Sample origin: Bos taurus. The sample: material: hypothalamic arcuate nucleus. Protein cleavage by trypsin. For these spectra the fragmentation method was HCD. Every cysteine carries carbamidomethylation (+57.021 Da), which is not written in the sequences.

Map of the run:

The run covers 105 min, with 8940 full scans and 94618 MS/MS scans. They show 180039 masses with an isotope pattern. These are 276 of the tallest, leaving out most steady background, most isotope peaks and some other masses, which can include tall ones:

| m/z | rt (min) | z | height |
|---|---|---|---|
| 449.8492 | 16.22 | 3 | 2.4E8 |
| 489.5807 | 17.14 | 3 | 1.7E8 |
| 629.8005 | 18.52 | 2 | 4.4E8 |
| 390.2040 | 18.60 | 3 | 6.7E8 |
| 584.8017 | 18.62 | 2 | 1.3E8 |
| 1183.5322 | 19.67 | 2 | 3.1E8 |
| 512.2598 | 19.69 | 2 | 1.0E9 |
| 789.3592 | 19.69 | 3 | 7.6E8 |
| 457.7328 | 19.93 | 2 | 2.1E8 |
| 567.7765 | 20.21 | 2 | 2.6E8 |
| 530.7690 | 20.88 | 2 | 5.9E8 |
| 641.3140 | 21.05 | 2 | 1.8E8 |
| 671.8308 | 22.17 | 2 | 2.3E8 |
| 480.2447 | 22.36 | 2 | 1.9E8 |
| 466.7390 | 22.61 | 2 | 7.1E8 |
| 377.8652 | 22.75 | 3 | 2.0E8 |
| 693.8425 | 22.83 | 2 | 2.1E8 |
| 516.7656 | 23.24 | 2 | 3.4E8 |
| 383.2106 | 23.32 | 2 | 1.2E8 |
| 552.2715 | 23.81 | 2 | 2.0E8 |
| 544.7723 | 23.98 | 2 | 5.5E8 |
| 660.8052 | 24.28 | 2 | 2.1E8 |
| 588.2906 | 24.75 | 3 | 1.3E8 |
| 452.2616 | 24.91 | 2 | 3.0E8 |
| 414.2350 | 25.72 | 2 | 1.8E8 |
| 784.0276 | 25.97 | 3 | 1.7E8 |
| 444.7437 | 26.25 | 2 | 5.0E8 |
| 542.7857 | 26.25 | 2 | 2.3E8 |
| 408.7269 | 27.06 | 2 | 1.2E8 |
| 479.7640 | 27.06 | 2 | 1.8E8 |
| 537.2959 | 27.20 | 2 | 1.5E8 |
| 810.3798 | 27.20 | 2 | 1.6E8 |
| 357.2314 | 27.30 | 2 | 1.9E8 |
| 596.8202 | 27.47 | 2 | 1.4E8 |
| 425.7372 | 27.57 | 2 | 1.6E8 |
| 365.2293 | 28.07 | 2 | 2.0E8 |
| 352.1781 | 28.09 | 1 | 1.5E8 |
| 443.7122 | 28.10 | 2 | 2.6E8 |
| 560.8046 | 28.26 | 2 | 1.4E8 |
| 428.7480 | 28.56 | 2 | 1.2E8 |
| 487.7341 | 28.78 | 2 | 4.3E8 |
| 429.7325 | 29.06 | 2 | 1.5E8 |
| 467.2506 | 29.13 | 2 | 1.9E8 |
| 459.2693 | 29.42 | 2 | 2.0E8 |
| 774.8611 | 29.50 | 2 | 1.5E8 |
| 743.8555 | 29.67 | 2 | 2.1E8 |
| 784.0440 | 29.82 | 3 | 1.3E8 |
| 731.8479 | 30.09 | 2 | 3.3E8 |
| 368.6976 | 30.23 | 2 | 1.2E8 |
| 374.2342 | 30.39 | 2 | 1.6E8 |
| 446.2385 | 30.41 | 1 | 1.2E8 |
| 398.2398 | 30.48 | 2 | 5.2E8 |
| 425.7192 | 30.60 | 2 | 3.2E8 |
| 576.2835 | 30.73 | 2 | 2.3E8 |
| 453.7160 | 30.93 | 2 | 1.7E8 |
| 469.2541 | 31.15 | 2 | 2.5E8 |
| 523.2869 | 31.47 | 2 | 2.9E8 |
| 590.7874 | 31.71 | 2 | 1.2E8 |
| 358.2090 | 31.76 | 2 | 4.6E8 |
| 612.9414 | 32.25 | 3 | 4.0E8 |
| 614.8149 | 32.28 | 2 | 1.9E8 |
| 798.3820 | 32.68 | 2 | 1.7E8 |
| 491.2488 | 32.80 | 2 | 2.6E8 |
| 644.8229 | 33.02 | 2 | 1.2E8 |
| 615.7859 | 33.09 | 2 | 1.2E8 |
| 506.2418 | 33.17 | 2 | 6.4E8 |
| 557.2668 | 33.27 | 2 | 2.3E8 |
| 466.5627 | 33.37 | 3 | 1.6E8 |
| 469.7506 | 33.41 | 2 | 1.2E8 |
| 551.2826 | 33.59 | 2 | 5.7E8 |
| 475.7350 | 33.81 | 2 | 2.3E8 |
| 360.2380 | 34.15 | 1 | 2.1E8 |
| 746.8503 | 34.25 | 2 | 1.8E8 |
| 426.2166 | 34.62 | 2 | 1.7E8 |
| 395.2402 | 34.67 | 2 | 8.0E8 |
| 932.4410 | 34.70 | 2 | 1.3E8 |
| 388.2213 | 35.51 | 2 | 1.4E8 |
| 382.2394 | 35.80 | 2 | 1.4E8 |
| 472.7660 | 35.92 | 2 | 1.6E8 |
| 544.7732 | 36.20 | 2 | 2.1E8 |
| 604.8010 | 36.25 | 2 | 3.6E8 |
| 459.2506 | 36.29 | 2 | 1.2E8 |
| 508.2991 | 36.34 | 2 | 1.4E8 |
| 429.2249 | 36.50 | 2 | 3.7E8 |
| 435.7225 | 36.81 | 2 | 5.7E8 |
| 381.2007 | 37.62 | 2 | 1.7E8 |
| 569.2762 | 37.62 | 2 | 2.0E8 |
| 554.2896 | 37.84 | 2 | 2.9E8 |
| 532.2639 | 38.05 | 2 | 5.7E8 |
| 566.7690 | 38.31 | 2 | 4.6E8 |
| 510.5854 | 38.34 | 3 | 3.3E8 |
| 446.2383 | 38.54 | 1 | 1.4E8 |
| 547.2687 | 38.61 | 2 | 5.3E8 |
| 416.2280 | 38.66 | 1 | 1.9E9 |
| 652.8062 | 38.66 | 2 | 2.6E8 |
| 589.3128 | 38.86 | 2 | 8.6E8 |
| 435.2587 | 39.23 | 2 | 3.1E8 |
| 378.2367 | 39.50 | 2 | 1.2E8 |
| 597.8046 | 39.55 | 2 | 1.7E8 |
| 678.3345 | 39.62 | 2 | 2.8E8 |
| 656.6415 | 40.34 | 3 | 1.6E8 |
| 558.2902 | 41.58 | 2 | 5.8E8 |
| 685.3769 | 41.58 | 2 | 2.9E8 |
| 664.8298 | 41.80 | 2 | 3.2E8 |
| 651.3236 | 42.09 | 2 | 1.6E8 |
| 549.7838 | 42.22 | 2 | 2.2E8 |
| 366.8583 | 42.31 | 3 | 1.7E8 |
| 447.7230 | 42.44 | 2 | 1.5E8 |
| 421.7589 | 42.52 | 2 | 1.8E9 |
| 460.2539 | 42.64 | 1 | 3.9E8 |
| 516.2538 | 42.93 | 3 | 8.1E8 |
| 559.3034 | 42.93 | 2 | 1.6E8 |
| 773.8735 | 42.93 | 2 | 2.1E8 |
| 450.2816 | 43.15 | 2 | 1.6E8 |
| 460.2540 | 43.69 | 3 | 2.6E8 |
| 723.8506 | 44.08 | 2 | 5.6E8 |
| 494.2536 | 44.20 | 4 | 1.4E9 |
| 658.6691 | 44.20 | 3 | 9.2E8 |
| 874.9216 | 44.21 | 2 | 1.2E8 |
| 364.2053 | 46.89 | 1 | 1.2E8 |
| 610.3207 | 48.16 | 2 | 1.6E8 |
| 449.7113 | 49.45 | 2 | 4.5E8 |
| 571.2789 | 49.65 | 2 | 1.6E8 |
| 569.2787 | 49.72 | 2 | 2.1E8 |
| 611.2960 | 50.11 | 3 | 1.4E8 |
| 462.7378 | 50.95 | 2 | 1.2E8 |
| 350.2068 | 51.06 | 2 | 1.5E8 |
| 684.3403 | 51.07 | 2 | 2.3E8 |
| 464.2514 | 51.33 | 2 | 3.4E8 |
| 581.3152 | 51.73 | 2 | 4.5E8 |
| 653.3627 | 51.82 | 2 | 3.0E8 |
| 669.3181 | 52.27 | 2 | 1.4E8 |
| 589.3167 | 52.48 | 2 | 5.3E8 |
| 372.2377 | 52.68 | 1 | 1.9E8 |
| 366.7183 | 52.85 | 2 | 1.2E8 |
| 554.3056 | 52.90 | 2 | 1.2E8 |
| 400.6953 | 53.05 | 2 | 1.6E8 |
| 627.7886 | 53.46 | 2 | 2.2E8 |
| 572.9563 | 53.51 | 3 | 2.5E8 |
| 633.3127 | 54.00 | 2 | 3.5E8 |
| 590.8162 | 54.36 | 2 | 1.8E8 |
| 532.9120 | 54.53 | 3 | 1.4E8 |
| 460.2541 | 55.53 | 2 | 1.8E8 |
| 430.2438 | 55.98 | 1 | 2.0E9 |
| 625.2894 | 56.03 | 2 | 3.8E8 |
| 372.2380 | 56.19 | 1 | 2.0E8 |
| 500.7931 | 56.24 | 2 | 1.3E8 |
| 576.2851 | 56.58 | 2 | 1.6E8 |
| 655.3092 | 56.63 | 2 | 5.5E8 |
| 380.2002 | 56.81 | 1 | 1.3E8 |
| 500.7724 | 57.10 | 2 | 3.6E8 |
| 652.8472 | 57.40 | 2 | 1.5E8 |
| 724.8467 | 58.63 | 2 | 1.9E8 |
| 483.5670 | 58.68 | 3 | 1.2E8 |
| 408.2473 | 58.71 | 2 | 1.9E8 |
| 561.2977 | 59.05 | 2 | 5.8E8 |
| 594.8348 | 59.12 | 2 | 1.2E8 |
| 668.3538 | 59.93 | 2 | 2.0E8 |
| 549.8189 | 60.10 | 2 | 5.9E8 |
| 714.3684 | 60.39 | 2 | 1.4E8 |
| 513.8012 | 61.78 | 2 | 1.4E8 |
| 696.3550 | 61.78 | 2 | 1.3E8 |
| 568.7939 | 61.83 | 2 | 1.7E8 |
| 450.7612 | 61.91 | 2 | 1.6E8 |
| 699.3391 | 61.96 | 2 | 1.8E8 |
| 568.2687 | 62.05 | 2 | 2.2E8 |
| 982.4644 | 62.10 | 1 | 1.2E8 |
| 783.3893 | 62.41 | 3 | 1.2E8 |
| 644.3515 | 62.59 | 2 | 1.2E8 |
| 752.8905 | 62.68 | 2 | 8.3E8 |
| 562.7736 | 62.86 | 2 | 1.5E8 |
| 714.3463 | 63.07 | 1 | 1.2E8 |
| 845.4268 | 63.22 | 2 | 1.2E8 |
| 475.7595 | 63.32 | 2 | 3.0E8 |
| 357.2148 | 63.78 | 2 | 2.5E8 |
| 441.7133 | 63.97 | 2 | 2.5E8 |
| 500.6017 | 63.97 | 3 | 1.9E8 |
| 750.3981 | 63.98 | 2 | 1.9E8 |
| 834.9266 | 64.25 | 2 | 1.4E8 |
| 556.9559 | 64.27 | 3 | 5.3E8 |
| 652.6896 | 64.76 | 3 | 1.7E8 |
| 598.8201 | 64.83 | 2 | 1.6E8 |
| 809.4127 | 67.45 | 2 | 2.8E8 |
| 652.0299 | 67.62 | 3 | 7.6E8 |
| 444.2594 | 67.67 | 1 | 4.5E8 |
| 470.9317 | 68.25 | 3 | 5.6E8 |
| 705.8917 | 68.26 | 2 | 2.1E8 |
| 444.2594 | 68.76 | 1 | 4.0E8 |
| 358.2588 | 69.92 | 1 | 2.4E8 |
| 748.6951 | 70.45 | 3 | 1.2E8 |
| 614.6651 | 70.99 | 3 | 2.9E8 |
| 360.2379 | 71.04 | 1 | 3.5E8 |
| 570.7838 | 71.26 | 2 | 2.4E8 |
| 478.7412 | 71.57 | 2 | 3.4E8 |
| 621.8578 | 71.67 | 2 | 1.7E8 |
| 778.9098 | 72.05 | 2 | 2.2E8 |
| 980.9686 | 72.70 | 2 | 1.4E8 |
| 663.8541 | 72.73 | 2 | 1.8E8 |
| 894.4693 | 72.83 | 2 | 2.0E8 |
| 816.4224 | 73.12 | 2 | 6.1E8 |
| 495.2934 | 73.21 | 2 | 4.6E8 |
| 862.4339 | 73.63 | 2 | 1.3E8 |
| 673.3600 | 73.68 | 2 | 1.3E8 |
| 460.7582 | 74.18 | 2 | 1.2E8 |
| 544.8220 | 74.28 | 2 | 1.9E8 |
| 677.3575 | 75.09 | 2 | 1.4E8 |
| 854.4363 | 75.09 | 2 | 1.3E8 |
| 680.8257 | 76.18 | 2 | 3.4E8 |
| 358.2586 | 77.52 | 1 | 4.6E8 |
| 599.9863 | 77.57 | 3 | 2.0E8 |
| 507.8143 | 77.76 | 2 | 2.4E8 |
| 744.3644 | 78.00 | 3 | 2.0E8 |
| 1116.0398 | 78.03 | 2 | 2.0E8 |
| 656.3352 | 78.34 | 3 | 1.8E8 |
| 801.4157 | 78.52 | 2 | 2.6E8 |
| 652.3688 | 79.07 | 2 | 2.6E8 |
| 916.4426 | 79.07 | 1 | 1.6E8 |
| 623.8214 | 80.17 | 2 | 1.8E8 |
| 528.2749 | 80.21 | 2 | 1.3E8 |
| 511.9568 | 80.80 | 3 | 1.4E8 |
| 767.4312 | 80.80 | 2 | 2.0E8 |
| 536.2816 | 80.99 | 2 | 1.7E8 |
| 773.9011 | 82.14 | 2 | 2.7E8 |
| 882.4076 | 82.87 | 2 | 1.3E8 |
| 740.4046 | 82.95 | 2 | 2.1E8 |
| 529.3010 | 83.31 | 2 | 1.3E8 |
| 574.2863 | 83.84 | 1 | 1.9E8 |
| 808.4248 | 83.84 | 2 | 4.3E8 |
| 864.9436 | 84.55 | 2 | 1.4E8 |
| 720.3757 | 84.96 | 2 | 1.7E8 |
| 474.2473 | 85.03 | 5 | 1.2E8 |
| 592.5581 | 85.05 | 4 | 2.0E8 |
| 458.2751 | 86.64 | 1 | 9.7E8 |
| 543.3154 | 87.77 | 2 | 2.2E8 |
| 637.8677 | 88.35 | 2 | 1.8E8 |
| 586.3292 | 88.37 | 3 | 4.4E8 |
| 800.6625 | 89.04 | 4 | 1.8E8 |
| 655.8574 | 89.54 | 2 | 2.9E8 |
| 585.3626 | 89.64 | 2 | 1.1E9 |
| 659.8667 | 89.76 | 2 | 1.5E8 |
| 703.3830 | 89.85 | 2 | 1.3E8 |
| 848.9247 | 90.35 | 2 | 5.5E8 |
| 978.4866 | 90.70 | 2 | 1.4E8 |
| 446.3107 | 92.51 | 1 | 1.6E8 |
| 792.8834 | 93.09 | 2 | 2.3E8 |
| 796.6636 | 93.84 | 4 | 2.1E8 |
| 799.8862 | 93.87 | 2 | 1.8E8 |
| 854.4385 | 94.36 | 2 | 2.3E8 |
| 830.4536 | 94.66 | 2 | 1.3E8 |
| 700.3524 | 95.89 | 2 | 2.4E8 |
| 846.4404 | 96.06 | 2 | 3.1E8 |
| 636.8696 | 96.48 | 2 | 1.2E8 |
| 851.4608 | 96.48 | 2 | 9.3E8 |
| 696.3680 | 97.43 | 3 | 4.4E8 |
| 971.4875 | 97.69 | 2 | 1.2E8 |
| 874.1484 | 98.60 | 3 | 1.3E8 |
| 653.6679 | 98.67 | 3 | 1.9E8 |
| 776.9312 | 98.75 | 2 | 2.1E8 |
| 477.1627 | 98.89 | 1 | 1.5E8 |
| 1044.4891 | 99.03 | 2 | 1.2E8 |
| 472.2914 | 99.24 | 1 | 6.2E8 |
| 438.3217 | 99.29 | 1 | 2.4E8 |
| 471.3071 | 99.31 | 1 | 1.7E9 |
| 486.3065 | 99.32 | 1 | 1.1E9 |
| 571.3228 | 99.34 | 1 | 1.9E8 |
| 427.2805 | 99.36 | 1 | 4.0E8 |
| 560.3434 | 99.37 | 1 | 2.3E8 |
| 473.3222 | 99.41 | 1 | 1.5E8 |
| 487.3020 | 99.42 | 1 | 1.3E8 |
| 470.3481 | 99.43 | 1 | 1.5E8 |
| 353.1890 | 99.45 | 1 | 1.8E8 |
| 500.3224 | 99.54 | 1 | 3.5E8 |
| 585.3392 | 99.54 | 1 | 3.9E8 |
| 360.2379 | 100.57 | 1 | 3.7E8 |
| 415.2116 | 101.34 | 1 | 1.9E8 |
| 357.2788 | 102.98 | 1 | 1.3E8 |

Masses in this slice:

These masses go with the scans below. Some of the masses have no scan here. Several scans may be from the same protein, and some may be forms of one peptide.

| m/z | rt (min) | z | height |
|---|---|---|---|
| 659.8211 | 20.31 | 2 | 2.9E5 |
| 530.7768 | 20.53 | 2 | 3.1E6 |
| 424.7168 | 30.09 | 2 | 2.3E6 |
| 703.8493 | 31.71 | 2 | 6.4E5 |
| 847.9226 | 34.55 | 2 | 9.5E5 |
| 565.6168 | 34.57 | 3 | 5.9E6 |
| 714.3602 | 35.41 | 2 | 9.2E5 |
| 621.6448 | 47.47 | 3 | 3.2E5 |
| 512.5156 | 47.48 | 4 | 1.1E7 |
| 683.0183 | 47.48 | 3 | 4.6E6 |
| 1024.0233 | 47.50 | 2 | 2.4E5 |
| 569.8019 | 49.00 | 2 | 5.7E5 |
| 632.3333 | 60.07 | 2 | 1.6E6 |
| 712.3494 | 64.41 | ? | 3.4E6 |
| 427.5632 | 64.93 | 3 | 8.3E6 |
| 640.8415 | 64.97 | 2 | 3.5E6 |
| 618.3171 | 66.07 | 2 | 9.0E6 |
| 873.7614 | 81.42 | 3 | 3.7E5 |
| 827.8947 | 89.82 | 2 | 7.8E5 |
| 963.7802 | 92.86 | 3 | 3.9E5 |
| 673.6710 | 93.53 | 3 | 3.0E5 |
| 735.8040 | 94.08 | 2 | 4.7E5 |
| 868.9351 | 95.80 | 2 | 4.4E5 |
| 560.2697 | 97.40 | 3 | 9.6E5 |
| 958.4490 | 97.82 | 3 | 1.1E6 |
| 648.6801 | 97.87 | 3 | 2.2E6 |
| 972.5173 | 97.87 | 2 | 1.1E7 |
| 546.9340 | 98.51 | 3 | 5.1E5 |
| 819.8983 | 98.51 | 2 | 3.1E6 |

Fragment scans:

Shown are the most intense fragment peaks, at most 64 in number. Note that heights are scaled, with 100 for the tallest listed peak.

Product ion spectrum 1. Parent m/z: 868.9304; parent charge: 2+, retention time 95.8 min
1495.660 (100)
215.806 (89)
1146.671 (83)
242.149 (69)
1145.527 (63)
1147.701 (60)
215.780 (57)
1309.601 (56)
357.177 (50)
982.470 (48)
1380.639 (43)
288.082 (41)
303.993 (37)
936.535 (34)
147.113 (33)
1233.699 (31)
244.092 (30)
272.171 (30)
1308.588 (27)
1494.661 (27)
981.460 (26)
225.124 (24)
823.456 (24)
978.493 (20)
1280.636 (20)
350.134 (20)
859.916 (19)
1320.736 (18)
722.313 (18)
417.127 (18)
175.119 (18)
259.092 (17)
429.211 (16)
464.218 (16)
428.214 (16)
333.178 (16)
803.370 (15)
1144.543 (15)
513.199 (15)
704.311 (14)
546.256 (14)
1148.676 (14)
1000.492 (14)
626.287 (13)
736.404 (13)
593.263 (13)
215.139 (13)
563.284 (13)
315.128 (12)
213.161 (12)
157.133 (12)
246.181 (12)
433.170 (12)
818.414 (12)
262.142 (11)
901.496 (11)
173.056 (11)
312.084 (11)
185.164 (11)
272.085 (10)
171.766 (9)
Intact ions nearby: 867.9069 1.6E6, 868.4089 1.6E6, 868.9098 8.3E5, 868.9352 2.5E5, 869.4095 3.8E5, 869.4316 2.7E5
Best hit: DGDESSPILTSFEIVK
Probability: 0.99
From: Phosphatidylinositol 3-kinase catalytic subunit type 3 (PIK3C3, A0AAA9THW9)
Peak identities:
y1 147.113
b2 173.056
y2 246.181
b3 288.082
b4 417.127
y7 823.456
p-H2O^2+ 859.916
y8 936.535
y10 1146.671
y11 1233.699
y12 1320.736
Likely co-fragmented peptide: LQDAYYIFQEMADK, 2+, precursor 867.91. Ions: b2 242.149, y3 333.178, b3 357.177, b4 428.214, y4 464.218, y5 593.263

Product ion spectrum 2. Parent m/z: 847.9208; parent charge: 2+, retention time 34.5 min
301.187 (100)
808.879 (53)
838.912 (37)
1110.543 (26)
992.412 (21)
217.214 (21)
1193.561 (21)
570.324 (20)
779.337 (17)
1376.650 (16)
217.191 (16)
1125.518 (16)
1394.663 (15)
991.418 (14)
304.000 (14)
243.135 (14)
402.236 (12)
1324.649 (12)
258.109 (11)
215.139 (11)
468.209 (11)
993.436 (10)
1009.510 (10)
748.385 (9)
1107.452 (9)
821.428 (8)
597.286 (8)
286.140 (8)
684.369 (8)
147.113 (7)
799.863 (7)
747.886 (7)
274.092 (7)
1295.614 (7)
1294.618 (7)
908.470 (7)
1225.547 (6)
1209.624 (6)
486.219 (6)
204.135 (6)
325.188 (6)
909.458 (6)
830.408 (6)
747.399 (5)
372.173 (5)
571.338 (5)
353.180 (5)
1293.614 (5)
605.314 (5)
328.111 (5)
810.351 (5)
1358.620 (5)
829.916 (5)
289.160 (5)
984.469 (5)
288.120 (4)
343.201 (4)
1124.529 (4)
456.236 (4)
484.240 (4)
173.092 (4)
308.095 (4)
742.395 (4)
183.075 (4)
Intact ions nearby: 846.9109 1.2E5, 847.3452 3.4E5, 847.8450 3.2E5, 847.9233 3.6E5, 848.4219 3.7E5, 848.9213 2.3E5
Best hit: EAGLDVTTSHNPATPGK
Probability: 0.99
From: a variant or close relative of D-3-phosphoglycerate dehydrogenase (PHGDH, Q5EAD2)
Peak identities:
y1 147.113
a2 173.092
b2-H2O 183.075
y2 204.135
b3 258.109
int GLD 286.140
y3 301.187
b4-H2O 353.180
y4 402.236
b5-H2O 468.209
b5 486.219
y6 570.324
y12^2+ 605.314
y7 684.369
y15^2+ 747.886
y15^2+ iso1 748.385
y8 821.428
p-H2O^2+ 838.912
y9 908.470
y10 1009.510
y11 1110.543
b11 1125.518
y12 1209.624
b13 1293.614
b13 iso1 1294.618
b13 iso2 1295.614
y13 1324.649
b14-H2O 1376.650
b14 1394.663

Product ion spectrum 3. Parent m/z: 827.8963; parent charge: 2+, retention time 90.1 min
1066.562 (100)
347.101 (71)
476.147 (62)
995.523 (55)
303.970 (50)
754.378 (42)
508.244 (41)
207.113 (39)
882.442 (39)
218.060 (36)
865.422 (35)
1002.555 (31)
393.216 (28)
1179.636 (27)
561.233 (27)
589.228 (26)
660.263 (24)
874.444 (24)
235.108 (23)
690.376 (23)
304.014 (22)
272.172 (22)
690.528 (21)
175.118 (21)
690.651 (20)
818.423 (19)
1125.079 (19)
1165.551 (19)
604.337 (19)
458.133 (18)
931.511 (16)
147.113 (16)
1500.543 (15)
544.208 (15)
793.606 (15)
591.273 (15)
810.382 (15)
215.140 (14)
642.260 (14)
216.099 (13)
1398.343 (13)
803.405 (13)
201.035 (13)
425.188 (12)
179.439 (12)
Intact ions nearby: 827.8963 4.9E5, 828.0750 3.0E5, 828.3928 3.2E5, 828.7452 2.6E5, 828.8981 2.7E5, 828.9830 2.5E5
Best hit: CGEEIALQFVDM(ox)VK
Probability: 0.99
From: D-3-phosphoglycerate dehydrogenase (PHGDH, Q5EAD2)
Peak identities:
y1 147.113
b2 218.060
b3 347.101
y3 393.216
b4-H2O 458.133
b4 476.147
y4 508.244
a5 561.233
b5 589.228
b6-H2O 642.260
b6 660.263
y6 754.378
y7-NH3 865.422
y7 882.442
y8 995.523
y9 1066.562
y10 1179.636

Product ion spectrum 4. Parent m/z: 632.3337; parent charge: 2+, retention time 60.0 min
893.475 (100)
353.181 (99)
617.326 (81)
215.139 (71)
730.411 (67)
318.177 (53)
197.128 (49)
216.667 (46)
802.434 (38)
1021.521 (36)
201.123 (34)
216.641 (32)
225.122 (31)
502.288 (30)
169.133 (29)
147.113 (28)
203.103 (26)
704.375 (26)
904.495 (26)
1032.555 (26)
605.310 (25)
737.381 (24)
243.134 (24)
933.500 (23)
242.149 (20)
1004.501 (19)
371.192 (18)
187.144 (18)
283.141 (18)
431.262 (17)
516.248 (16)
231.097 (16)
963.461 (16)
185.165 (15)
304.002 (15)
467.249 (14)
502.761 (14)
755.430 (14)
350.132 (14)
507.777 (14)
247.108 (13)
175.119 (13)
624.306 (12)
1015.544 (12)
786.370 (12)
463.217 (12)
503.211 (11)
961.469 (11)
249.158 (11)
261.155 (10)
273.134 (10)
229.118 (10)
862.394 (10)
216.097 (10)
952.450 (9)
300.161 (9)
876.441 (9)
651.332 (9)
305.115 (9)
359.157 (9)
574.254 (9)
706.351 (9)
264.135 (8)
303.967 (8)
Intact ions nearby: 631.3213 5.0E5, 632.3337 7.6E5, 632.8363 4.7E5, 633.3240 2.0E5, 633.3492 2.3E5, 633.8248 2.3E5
Best hit: ELQYIDAIGNK
Probability: 0.99
From: BAR/IMD domain-containing adapter protein 2 (BAIAP2, Q5EAD0)
Peak identities:
y1 147.113
int ID-CO 201.123
a2 215.139
b2-H2O 225.122
int ID 229.118
int LQ 242.149
b2 243.134
y2 261.155
y6-H2O^2+ 300.161
y3 318.177
b3-H2O 353.181
b3 371.192
y4 431.262
int YIDA 463.217
y9-NH3^2+ 502.761
b4-H2O 516.248
y6 617.326
y7 730.411
y8-NH3 876.441
y8 893.475
y9-NH3 1004.501
y9 1021.521

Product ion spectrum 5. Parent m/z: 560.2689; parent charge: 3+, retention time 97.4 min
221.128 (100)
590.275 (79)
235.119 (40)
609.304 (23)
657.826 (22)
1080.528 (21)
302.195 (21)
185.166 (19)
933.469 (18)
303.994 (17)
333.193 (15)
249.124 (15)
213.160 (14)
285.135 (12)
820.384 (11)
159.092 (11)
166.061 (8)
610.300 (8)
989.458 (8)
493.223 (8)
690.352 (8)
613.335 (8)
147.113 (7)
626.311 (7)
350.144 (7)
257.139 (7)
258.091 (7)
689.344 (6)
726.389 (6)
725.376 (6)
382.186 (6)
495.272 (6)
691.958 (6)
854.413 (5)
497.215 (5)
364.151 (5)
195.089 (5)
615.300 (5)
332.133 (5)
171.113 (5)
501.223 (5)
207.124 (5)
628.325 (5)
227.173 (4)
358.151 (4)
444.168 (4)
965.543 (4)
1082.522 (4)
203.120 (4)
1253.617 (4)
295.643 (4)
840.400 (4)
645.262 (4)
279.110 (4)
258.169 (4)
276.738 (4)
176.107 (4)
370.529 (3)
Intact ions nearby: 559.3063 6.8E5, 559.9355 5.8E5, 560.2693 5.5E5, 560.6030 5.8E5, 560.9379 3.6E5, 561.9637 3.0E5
Best hit: TFDPHFLMVPCWK via the M+1 peak
Probability: 0.99
From: Myelin-oligodendrocyte glycoprotein (MOG, P55803)
Peak identities:
y1 147.113
immonium W 159.092
int PH-CO 207.124
a2 221.128
int PH 235.119
b2 249.124
int HF-CO 257.139
int PC 258.091
int HF 285.135
y4^2+ 295.643
y2 333.193
int DPH 350.144
b3 364.151
int PHF 382.186
int PCW 444.168
y3 493.223
int PHFL 495.272
int FDPH 497.215
y4 590.275
y9^2+ 609.304
int PHFLM 626.311
y10^2+ 657.826
y5 689.344
y5 iso1 690.352
int PHFLMV 725.376
y6 820.384
b7-H2O 840.400
y7 933.469
b8 989.458
y8 1080.528

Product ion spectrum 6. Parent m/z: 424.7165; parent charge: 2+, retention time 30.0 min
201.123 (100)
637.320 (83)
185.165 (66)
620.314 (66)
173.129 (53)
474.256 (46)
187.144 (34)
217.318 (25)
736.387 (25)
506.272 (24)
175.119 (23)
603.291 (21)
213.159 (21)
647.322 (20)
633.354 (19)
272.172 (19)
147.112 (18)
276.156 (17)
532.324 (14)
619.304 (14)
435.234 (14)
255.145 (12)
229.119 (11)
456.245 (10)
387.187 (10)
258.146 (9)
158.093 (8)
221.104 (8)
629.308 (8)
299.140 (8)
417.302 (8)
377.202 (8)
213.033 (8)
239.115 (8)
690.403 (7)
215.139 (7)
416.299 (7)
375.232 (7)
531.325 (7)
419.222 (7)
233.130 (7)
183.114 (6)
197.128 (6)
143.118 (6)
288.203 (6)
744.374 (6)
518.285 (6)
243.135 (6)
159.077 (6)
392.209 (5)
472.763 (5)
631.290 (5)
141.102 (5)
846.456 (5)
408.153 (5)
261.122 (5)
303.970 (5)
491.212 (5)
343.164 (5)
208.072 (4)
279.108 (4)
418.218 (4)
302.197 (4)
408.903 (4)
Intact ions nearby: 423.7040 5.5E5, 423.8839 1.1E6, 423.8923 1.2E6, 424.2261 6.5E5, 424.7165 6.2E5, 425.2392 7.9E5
Best hit: DLNAYPR
Probability: 0.99
From: Methylosome subunit pICln (CLNS1A, Q1LZ90)
Peak identities:
y1-NH3 158.093
y1 175.119
a2 201.123
b2 229.119
y2-NH3 255.145
y2 272.172
b3 343.164
y3 435.234
y4 506.272
y5-NH3 603.291
y5 620.314
Likely co-fragmented peptide: IVYPTEK, 2+, precursor 425.24. Ions: y1 147.112, b2 213.159, y2 276.156, y3 377.202, y4 474.256, y5 637.320, y6 736.387

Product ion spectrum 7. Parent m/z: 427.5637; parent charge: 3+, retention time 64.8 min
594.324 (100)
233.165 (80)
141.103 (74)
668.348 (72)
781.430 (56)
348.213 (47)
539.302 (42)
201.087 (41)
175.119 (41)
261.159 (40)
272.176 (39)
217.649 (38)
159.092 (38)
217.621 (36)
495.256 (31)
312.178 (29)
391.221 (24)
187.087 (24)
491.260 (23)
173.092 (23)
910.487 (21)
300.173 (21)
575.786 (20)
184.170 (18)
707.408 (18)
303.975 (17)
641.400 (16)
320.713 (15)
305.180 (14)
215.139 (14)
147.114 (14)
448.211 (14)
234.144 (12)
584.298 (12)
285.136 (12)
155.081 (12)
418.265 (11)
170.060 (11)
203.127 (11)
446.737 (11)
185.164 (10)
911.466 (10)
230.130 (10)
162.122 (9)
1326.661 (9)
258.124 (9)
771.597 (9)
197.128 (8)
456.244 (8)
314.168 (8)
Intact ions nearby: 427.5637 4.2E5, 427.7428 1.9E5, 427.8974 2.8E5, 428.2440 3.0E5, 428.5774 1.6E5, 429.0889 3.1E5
Best hit: LWAEIENLHR
Probability: 0.99
From: Myelin-oligodendrocyte glycoprotein (MOG, P55803)
Peak identities:
immonium W 159.092
y1 175.119
a2 272.176
b2 300.173
y2 312.178
y6^2+ 391.221
y7-H2O^2+ 446.737
y8^2+ 491.260
y4 539.302
y9-NH3^2+ 575.786
y9^2+ 584.298
y5 668.348
y6 781.430
y7 910.487

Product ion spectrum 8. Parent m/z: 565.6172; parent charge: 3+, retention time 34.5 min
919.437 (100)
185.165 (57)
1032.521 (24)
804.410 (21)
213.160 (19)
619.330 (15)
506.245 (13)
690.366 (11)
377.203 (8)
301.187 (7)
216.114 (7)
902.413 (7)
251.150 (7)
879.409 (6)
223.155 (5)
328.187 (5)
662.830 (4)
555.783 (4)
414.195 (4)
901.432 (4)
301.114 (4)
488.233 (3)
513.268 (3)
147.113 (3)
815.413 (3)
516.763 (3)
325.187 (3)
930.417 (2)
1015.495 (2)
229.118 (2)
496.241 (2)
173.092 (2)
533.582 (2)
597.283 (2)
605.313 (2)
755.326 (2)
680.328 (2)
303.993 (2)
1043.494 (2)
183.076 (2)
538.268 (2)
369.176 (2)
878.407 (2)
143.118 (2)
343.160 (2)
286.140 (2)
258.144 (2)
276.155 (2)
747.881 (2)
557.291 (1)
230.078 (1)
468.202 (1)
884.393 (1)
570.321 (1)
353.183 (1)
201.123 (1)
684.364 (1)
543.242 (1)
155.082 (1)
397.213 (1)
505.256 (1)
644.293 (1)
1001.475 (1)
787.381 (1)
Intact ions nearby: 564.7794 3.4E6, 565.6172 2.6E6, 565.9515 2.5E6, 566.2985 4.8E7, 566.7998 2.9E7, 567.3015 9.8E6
Same neutral mass as scan 2, in a different charge state and at about the same time. Shared peaks include that scan's y1, y3, y6, y7, y12^2+ and y15^2+.
Best hit: EAGLDVTTSHNPATPGK
Probability: 0.99
From: a variant or close relative of D-3-phosphoglycerate dehydrogenase (PHGDH, Q5EAD2)
Peak identities:
y1 147.113
a2 173.092
b2-H2O 183.076
y3 301.187
b4-H2O 353.183
y10^2+ 505.256
b10^2+ 506.245
y11^2+ 555.783
y6 570.321
y12^2+ 605.313
y13^2+ 662.830
y7 684.364
y15^2+ 747.881
b8 787.381
Likely co-fragmented peptide: VLDNAIETEK, 2+, precursor 566.30. Ions: b2 213.160, y2 276.155, b3 328.187, y3 377.203, b5 513.268, y5 619.330, y6 690.366, y7 804.410, y8 919.437, y9 1032.521

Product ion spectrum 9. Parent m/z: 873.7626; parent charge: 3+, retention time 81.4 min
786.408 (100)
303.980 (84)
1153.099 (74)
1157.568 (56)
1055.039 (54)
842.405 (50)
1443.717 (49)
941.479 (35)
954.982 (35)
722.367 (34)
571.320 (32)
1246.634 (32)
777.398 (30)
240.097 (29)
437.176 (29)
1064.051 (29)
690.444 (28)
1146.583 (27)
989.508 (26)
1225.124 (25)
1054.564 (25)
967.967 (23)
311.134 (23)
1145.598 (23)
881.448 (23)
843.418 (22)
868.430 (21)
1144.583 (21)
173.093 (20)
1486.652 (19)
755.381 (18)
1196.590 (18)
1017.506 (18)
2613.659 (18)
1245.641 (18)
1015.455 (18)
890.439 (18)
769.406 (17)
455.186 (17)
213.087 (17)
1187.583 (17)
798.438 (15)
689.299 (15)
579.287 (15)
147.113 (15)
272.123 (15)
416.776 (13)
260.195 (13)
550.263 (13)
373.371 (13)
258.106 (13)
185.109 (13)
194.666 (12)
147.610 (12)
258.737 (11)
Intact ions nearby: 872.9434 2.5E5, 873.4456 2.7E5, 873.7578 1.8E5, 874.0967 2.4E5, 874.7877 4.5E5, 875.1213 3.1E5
Best hit: EQASGIVSFEQPEYLVSSGEHVAR
Probability: 0.90
From: Integrin beta (ITGB4, E1B864)
Peak identities:
b2-H2O 240.097
b2 258.106
b3-H2O 311.134
b5-H2O 455.186
y13^2+ 722.367
y7 755.381
y14-H2O^2+ 777.398
y14^2+ 786.408
y8 842.405
y9 941.479
y17^2+ 967.967
y18^2+ 1017.506
y10 1054.564
b22^2+ 1187.583
y23^2+ 1245.641
y13 1443.717

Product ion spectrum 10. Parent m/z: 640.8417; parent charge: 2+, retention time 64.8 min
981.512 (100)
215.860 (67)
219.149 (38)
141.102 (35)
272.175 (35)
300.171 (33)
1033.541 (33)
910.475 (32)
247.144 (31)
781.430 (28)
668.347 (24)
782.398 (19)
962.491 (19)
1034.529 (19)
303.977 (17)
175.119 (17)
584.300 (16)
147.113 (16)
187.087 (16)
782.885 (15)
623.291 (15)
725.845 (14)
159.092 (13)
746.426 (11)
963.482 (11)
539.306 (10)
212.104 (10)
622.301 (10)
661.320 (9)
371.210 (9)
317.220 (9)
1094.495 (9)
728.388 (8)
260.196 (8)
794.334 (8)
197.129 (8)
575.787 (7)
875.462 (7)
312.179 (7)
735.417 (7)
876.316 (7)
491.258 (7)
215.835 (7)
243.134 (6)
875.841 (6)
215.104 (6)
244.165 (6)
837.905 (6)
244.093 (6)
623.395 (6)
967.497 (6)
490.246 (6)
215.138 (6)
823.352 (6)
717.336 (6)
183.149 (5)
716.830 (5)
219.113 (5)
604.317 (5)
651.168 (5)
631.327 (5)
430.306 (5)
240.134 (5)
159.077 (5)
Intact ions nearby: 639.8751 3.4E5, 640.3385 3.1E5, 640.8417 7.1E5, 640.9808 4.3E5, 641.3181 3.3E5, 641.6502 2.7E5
Same neutral mass as scan 7, at another charge and at about the same time. Recurring here: that scan's y1, y2, y4, y5, y6, y7, y8^2+ and y9^2+.
Best hit: LWAEIENLHR
Probability: 0.99
From: Myelin-oligodendrocyte glycoprotein (MOG, P55803)
Peak identities:
immonium W 159.092
y1 175.119
a2 272.175
b2 300.171
y2 312.179
b3 371.210
y8^2+ 491.258
y4 539.306
y9-NH3^2+ 575.787
y9^2+ 584.300
y5 668.347
y6 781.430
y7 910.475
y8 981.512

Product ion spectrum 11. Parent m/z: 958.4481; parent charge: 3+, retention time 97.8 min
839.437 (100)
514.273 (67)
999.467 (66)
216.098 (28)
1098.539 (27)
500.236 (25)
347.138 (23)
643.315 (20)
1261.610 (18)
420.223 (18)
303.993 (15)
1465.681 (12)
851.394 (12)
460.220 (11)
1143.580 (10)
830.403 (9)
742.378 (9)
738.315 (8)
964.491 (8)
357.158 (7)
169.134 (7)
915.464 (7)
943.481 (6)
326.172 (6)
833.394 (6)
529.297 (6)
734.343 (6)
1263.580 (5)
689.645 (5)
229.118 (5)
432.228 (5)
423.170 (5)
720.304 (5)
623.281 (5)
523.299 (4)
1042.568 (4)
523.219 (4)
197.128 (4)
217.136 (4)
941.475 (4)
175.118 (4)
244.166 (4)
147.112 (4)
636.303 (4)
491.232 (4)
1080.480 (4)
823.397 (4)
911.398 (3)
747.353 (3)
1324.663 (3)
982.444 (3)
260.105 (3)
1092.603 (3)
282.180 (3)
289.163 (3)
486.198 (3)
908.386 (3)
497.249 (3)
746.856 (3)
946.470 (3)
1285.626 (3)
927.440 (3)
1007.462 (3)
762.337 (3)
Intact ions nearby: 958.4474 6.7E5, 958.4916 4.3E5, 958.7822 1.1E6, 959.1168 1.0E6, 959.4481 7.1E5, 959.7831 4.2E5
Best hit: SQMIYDIIDNSQGFYVCPVEPQNR
Probability: 0.99
From: Phosphoserine aminotransferase (PSAT1, A0A3S5ZPF7)
Peak identities:
int PV-CO 169.134
y1 175.118
int PV 197.128
b2 216.098
int DI 229.118
int QM 260.105
y2 289.163
int PVE 326.172
b3 347.138
int VCP 357.158
y7^2+ 420.223
int YVC 423.170
a4 432.228
b4 460.220
int CPVE 486.198
y8-H2O^2+ 491.232
y4-NH3 497.249
y8^2+ 500.236
y4 514.273
int MIYD 523.219
b5 623.281
y5 643.315
b6-H2O 720.304
b6 738.315
y6 742.378
a7 823.397
b7-H2O 833.394
y7 839.437
b7 851.394
b8-H2O 946.470
b8 964.491
y8-NH3 982.444
y8 999.467
y9 1098.539
y10 1261.610
b13 1465.681

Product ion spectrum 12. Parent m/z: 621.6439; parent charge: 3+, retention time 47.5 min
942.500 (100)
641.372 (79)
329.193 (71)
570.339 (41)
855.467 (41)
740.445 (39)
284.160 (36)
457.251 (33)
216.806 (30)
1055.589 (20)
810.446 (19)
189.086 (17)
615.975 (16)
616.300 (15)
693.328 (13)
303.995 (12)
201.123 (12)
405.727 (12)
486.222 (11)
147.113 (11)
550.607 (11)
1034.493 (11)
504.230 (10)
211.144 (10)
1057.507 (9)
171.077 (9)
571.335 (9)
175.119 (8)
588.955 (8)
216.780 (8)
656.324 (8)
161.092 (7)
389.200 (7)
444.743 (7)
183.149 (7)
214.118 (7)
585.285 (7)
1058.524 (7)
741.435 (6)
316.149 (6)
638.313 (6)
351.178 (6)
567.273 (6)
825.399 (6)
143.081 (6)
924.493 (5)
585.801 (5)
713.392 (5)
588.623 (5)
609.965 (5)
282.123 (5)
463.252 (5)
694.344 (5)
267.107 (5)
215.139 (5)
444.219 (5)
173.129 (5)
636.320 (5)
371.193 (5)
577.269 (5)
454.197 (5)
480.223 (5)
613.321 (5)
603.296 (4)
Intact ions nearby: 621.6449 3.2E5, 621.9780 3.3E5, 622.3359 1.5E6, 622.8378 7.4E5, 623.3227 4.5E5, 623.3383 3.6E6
Best hit: VNHENVISCPHLGASTK
Probability: 0.90
From: D-3-phosphoglycerate dehydrogenase (PHGDH, Q5EAD2)
Peak identities:
y1 147.113
b2 214.118
b3 351.178
y4-NH3 389.200
y8^2+ 405.727
y5 463.252
b4 480.223
y15^3+ 550.607
y11^2+ 585.801
y16^3+ 588.623
y16^3+ iso1 588.955
p-NH3^3+ 615.975
b6 693.328
y7 713.392
y8 810.446
y15^2+ 825.399
y10 1057.507

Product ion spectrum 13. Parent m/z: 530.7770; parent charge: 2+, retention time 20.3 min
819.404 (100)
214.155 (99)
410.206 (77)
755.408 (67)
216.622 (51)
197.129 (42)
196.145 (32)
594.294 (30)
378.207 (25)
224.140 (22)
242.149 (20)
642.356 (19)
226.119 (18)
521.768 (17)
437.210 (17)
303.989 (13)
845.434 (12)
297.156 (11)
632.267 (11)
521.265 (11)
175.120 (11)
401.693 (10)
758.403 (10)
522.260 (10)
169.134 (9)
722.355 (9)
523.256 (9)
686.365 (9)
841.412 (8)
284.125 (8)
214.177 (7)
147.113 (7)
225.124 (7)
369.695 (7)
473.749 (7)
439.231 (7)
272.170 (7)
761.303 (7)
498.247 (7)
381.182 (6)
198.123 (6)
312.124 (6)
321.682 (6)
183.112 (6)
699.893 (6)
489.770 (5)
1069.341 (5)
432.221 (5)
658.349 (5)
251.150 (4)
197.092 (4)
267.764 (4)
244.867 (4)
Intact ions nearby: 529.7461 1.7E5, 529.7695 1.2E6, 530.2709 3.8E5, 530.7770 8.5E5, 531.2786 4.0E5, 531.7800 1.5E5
Best hit: QIPQAAASM(ox)K
Probability: 0.99
From: D-3-phosphoglycerate dehydrogenase (PHGDH, Q5EAD2)
Peak identities:
y1 147.113
int PQ-CO 198.123
a2 214.155
b2-H2O 224.140
b2-NH3 225.124
int PQ 226.119
b2 242.149
int PQA 297.156
y8-CH4SO^2+ 378.207
y3 381.182
y8-NH3^2+ 401.693
y8^2+ 410.206
int PQAAA 439.231
p-H2O^2+ 521.768
p-NH3^2+ 522.260
y5 523.256
y6 594.294
y7-CH4SO 658.349
y7 722.355
y8-CH4SO 755.408
y8 819.404

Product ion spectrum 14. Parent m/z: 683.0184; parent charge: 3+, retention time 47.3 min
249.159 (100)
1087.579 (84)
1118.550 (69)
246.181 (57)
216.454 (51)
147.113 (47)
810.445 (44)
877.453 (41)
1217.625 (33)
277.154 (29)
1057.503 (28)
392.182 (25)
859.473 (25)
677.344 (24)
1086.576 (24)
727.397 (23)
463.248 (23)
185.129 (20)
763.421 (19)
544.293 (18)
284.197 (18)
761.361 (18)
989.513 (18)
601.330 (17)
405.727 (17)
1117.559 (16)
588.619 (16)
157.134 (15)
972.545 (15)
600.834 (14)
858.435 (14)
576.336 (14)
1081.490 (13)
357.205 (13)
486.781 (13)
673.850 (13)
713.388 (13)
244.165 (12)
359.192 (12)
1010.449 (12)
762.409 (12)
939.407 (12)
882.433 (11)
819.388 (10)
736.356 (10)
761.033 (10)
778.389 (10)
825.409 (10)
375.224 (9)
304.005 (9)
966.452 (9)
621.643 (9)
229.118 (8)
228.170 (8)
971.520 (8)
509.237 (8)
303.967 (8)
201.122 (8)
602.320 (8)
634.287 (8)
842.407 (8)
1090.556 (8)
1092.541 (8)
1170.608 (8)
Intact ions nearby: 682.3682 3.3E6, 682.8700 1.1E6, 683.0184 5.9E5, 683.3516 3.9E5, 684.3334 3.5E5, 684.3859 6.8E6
Relative to scan 12, the neutral mass is about 184.12 Da heavier. The two peak together, so the shorter may have broken off the longer in the ion source. Recurring here: scan 12's y1, y5, y7, y8, y8^2+, y10, y15^2+ and y16^3+. Shifted by that mass: that scan's b6 to 877.453 (b8 here).
Best hit: ALVNHENVISCPHLGASTK
Probability: 0.99
From: D-3-phosphoglycerate dehydrogenase (PHGDH, Q5EAD2)
Peak identities:
y1 147.113
a2 157.134
b2 185.129
b3 284.197
y7^2+ 357.205
y8^2+ 405.727
y5 463.248
y6 576.336
y16^3+ 588.619
y17^3+ 621.643
p-NH3^3+ 677.344
y7 713.388
b13^2+ 736.356
b7-NH3 761.361
b7 778.389
y8 810.445
y15^2+ 825.409
b8 877.453
y16^2+ 882.433
b9-H2O 972.545
y10 1057.503
y11 1170.608
Likely co-fragmented peptide: GILAADESVGSM(ox)AK, 2+, precursor 682.84. Ions: y5 509.237, y9 939.407, y10 1010.449, y11 1081.490

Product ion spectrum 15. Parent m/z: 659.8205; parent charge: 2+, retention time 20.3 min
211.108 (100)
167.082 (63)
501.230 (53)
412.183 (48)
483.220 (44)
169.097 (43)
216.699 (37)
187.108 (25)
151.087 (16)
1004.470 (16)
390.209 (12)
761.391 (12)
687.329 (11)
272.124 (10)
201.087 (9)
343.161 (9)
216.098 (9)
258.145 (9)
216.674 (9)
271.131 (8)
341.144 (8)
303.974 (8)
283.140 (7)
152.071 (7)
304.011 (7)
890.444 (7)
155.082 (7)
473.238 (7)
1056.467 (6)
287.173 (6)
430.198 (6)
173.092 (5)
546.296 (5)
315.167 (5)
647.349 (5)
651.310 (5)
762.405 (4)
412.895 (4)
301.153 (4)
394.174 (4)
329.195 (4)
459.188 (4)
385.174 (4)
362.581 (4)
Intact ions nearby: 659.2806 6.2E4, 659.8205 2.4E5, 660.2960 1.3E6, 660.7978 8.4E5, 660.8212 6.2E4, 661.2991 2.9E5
Best hit: TGGVNENTGVSAGR
Probability: 0.99
From: EH domain binding protein 1 (EHBP1, A0A3Q1N0R5)
Peak identities:
b3 216.098
a4 287.173
b4 315.167
y4 390.209
b5-NH3 412.183
y6 546.296
y7 647.349
p-NH3^2+ 651.310
y8 761.391
y9 890.444
y10 1004.470

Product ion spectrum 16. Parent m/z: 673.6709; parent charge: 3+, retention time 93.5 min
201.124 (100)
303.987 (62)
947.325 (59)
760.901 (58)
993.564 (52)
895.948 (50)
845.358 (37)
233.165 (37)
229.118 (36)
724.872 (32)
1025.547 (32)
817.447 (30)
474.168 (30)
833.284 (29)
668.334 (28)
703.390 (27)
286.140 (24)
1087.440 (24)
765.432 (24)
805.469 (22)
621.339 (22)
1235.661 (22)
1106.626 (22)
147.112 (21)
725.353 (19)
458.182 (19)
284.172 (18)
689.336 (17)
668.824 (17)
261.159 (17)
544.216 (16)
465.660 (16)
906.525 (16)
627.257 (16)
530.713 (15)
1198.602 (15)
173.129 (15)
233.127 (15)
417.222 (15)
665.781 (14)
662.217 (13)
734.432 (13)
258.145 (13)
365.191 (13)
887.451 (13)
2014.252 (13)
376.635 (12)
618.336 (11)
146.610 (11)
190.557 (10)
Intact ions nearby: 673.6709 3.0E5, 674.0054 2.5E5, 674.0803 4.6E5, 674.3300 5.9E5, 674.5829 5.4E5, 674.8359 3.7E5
Best hit: DLDNIIHNLCGHDLLEK
Probability: 0.90
From: Phosphoinositide 3-kinase regulatory subunit 4 (PIK3R4, A6QLW1)
Peak identities:
y1 147.112
a2 201.124
b2 229.118
y2-H2O 258.145
int IHN 365.191
b4 458.182
y11^2+ 668.334
y12^2+ 724.872
y15-NH3^2+ 887.451
y15^2+ 895.948
y10 1198.602
Likely co-fragmented peptide: MHDYDGNNLLDGLELSTAITHVHK, 4+, precursor 674.08. Ions: y2 284.172, y6 734.432, y7 805.469, b7 833.284, y10 1106.626

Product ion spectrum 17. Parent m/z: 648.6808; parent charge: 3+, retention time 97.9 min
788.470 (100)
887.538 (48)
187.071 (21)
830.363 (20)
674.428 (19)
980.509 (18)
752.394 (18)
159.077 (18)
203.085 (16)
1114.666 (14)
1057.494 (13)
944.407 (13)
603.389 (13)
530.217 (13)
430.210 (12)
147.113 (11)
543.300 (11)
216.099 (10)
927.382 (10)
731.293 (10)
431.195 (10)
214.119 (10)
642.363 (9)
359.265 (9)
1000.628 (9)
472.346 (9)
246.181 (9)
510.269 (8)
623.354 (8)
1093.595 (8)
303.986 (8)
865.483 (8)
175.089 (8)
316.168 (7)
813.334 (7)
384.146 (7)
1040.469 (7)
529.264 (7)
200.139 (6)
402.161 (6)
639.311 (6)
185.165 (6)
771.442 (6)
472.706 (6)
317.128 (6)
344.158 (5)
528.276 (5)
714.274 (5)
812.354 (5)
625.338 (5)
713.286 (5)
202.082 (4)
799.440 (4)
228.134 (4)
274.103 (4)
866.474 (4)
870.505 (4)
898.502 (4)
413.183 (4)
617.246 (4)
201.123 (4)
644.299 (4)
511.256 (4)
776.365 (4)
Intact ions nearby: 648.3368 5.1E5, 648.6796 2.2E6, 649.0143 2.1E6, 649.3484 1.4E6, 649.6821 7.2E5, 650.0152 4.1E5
Best hit: DASQQSNVNLVNAMLLVK
Probability: 0.99
From: D-3-phosphoglycerate dehydrogenase (PHGDH, Q5EAD2)
Peak identities:
y1 147.113
a2 159.077
b2 187.071
int NL-CO 200.139
int SN 202.082
int NV 214.119
int SQ 216.099
int NL 228.134
y2 246.181
b3 274.103
int NAM 317.128
int SQQ 344.158
y3 359.265
b4 402.161
int NAML 430.210
y4 472.346
b5 530.217
y5 603.389
b6 617.246
y6 674.428
b7-H2O 713.286
b7-NH3 714.274
b7 731.293
y7-NH3 771.442
y7 788.470
b8-H2O 812.354
b8-NH3 813.334
b8 830.363
y8-NH3 870.505
y8 887.538
b9-NH3 927.382
b9 944.407
y9 1000.628
b10-NH3 1040.469
b10 1057.494
y10 1114.666
Likely co-fragmented peptide: MALDIEIATYR, 2+, precursor 648.34. Ions: b2 203.085, b3 316.168, b4 431.195, y4 510.269, y5 623.354, y6 752.394, y7 865.483, y8 980.509, y9 1093.595

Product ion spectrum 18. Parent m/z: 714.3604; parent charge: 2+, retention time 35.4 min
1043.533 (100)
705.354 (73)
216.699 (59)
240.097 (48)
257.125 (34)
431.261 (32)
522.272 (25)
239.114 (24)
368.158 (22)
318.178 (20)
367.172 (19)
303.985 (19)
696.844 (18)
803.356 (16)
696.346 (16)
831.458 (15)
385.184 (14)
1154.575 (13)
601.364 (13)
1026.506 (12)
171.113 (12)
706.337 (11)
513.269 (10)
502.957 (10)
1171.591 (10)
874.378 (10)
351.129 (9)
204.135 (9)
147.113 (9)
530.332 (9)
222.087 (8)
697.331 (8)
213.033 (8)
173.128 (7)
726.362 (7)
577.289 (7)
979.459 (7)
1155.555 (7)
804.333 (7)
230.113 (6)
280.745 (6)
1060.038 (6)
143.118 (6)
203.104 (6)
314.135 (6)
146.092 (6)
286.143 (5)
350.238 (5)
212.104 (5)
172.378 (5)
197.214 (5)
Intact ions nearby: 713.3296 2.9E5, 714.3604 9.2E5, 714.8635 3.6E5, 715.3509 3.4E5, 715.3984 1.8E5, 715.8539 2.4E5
Best hit: QQQPDTEAVLNGK
Probability: 0.99
From: Methylosome subunit pICln (CLNS1A, Q1LZ90)
Peak identities:
int AV-CO 143.118
y1 147.113
int AV 171.113
y2 204.135
b2-H2O 239.114
b2-NH3 240.097
b2 257.125
int PDT 314.135
y3 318.178
b3-H2O 367.172
b3-NH3 368.158
b3 385.184
y4 431.261
y10-H2O^2+ 513.269
y10^2+ 522.272
y5 530.332
y11-H2O^2+ 577.289
y6 601.364
p-H2O^2+ 705.354
y8 831.458
b9-H2O 979.459
y10-NH3 1026.506
y10 1043.533
y11-NH3 1154.575
y11 1171.591

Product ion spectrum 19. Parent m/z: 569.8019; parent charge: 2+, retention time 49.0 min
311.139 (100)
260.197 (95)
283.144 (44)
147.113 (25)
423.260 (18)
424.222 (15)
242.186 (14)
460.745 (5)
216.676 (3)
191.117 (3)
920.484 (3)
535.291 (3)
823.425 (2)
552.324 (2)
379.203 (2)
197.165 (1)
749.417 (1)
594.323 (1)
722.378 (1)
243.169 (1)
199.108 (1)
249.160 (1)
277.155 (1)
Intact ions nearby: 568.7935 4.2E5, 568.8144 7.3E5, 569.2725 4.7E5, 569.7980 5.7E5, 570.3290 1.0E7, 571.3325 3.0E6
Best hit: AFPTQTAGAFK
Probability: 0.90
From: BAR/IMD domain-containing adapter protein 2 (BAIAP2, Q5EAD0)
Peak identities:
y1 147.113
a2 191.117
y2-NH3 277.155
y9^2+ 460.745
y6 594.323
y7 722.378
y8 823.425
y9 920.484

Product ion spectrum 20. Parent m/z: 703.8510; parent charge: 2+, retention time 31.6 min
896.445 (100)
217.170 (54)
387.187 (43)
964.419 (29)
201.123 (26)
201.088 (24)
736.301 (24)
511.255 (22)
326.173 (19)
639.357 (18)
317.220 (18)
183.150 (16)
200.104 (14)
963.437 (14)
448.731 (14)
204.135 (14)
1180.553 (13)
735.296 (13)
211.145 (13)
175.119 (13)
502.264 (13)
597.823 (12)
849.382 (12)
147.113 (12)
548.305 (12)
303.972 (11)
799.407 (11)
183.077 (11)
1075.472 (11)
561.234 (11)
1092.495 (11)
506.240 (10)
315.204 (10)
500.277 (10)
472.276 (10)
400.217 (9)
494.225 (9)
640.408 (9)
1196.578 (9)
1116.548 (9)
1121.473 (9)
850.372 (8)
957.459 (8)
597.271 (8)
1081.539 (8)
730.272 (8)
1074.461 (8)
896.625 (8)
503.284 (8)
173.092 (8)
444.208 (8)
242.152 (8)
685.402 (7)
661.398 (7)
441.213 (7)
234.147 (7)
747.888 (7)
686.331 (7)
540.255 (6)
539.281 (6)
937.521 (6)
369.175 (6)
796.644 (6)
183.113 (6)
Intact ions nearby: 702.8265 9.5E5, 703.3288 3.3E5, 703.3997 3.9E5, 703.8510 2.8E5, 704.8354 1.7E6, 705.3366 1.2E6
Best hit: unknown

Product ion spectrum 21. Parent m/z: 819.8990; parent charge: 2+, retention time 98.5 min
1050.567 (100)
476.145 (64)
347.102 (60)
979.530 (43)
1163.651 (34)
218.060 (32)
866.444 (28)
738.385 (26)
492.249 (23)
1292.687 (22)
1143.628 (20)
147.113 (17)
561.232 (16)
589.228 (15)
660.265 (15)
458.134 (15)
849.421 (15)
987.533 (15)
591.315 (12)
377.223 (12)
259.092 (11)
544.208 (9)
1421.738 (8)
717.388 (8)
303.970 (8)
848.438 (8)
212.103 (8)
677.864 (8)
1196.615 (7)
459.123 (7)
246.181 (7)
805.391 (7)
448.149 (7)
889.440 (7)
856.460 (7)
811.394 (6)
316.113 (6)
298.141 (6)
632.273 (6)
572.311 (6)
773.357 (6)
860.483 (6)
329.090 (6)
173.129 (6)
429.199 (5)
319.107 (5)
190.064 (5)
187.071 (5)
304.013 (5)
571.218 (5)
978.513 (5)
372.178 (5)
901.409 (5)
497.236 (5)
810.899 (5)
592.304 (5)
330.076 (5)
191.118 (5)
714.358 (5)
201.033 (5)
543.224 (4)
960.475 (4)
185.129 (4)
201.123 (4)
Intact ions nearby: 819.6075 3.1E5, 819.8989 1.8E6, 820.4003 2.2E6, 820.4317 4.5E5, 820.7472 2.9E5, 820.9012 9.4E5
Relative to scan 3, this peptide measures about 15.99 Da lighter. Shared peaks include scan 3's b2, b3, b4, b5, b6 and y1. Moved by the same mass: scan 3's y3 to 377.223, y4 to 492.249, y6 to 738.385, y7 to 866.444, y8 to 979.530.
Best hit: CGEEIALQFVDMVK
Probability: 0.99
From: D-3-phosphoglycerate dehydrogenase (PHGDH, Q5EAD2)
Peak identities:
y1 147.113
int IA 185.129
int GE 187.071
a2 190.064
b2 218.060
y2 246.181
int EE 259.092
int GEE 316.113
a3 319.107
b3-H2O 329.090
b3 347.102
int EEI 372.178
y3 377.223
int GEEI 429.199
a4 448.149
b4-H2O 458.134
b4 476.145
y4 492.249
a5 561.232
b5-H2O 571.218
b5 589.228
y5 591.315
a6 632.273
b6 660.265
y6 738.385
b7 773.357
p-H2O^2+ 810.899
p-H2O^2+ iso1 811.394
y7-H2O 848.438
y7-NH3 849.421
y7 866.444
b8 901.409
y8 979.530
y9 1050.567
y10 1163.651
y11 1292.687
y12 1421.738

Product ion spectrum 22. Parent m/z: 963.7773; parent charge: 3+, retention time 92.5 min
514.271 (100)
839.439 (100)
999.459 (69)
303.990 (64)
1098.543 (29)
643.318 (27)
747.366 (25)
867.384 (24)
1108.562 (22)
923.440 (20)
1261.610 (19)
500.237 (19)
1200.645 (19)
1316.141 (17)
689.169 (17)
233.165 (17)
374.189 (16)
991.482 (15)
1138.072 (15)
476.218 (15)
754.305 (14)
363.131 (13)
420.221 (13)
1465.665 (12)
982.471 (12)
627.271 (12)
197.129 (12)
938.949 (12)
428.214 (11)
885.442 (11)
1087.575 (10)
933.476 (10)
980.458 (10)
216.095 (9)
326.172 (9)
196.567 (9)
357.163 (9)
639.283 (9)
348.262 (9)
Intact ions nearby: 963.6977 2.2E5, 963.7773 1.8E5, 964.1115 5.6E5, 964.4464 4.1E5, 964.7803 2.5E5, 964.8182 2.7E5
Against scan 11, the neutral mass is about 15.99 Da heavier. Recurring here: scan 11's y4, y5, y7, y7^2+, y8, y8^2+, y9 and y10. Moved by the same mass: that scan's b3 to 363.131, b4 to 476.218, b5 to 639.283, b6 to 754.305, b7 to 867.384.
Best hit: SQM(ox)IYDIIDNSQGFYVCPVEPQNR
Probability: 0.99
From: Phosphoserine aminotransferase (PSAT1, A0A3S5ZPF7)
Peak identities:
int PV 197.129
b2 216.095
int PVE 326.172
b3 363.131
y7^2+ 420.221
b4 476.218
y8^2+ 500.237
y4 514.271
b5 639.283
y5 643.318
b6 754.305
y7 839.439
b7 867.384
b8 980.458
y8 999.459
y9 1098.543
y10 1261.610
y12 1465.665

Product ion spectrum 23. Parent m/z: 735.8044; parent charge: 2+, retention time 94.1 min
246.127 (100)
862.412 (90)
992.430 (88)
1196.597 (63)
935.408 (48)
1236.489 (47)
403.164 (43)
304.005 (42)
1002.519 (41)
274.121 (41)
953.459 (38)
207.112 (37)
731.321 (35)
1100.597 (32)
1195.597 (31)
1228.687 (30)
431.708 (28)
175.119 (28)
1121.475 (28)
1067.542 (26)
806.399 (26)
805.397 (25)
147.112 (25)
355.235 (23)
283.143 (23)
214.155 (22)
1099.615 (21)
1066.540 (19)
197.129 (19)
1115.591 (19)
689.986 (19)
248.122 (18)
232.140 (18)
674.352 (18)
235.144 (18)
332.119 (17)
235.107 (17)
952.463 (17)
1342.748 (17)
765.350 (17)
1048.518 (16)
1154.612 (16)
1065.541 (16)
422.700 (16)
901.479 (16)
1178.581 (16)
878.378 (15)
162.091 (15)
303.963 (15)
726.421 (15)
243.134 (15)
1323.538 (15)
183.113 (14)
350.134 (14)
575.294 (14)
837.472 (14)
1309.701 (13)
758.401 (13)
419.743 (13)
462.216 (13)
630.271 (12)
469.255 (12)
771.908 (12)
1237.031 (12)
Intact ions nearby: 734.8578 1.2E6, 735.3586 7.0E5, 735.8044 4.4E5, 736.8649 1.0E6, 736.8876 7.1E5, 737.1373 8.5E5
Best hit: not identified

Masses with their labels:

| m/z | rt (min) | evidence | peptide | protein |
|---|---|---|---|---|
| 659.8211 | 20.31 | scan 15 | TGGVNENTGVSAGR | EHBP1 |
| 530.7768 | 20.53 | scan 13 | QIPQAAASM(ox)K | PHGDH |
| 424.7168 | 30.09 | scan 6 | DLNAYPR | CLNS1A |
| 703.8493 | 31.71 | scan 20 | not assigned | - |
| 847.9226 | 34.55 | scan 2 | EAGLDVTTSHNPATPGK | a variant or close relative of PHGDH |
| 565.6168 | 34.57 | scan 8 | EAGLDVTTSHNPATPGK | a variant or close relative of PHGDH |
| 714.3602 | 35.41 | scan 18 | QQQPDTEAVLNGK | CLNS1A |
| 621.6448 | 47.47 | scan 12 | VNHENVISCPHLGASTK | PHGDH |
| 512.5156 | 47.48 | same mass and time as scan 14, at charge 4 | ALVNHENVISCPHLGASTK | PHGDH |
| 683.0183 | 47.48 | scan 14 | ALVNHENVISCPHLGASTK | PHGDH |
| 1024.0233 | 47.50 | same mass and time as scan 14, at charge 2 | ALVNHENVISCPHLGASTK | PHGDH |
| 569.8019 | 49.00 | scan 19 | AFPTQTAGAFK | BAIAP2 |
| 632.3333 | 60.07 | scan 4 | ELQYIDAIGNK | BAIAP2 |
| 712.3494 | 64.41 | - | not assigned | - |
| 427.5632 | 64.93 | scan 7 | LWAEIENLHR | MOG |
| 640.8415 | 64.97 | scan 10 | LWAEIENLHR | MOG |
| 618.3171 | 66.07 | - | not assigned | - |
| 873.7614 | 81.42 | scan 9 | EQASGIVSFEQPEYLVSSGEHVAR | ITGB4 |
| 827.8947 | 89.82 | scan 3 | CGEEIALQFVDM(ox)VK | PHGDH |
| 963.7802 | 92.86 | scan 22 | SQM(ox)IYDIIDNSQGFYVCPVEPQNR | PSAT1 |
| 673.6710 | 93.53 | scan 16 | DLDNIIHNLCGHDLLEK | PIK3R4 |
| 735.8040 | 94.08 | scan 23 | not assigned | - |
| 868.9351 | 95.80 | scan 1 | DGDESSPILTSFEIVK | PIK3C3 |
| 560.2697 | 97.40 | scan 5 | TFDPHFLMVPCWK via the M+1 peak | MOG |
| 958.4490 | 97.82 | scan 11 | SQMIYDIIDNSQGFYVCPVEPQNR | PSAT1 |
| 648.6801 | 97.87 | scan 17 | DASQQSNVNLVNAMLLVK | PHGDH |
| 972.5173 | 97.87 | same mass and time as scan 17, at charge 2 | DASQQSNVNLVNAMLLVK | PHGDH |
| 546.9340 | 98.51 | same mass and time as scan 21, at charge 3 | CGEEIALQFVDMVK | PHGDH |
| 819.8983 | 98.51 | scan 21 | CGEEIALQFVDMVK | PHGDH |

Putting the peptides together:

- Scans 2, 3, 8, 12, 13, 14, 17 and 21: 6 peptides of D-3-phosphoglycerate dehydrogenase (PHGDH, Q5EAD2) or of its close relatives.
- Scans 4 and 19: 2 peptides of BAR/IMD domain-containing adapter protein 2 (BAIAP2, Q5EAD0). These scans cover residues 161-171 and 478-488 of its 521 residues.
- Scans 5, 7 and 10: 2 peptides of Myelin-oligodendrocyte glycoprotein (MOG, P55803). These scans cover residues 185-207 of its 246 residues.
- Scans 6 and 18: 2 peptides of Methylosome subunit pICln (CLNS1A, Q1LZ90). These scans cover residues 18-30 and 69-75 of its 237 residues.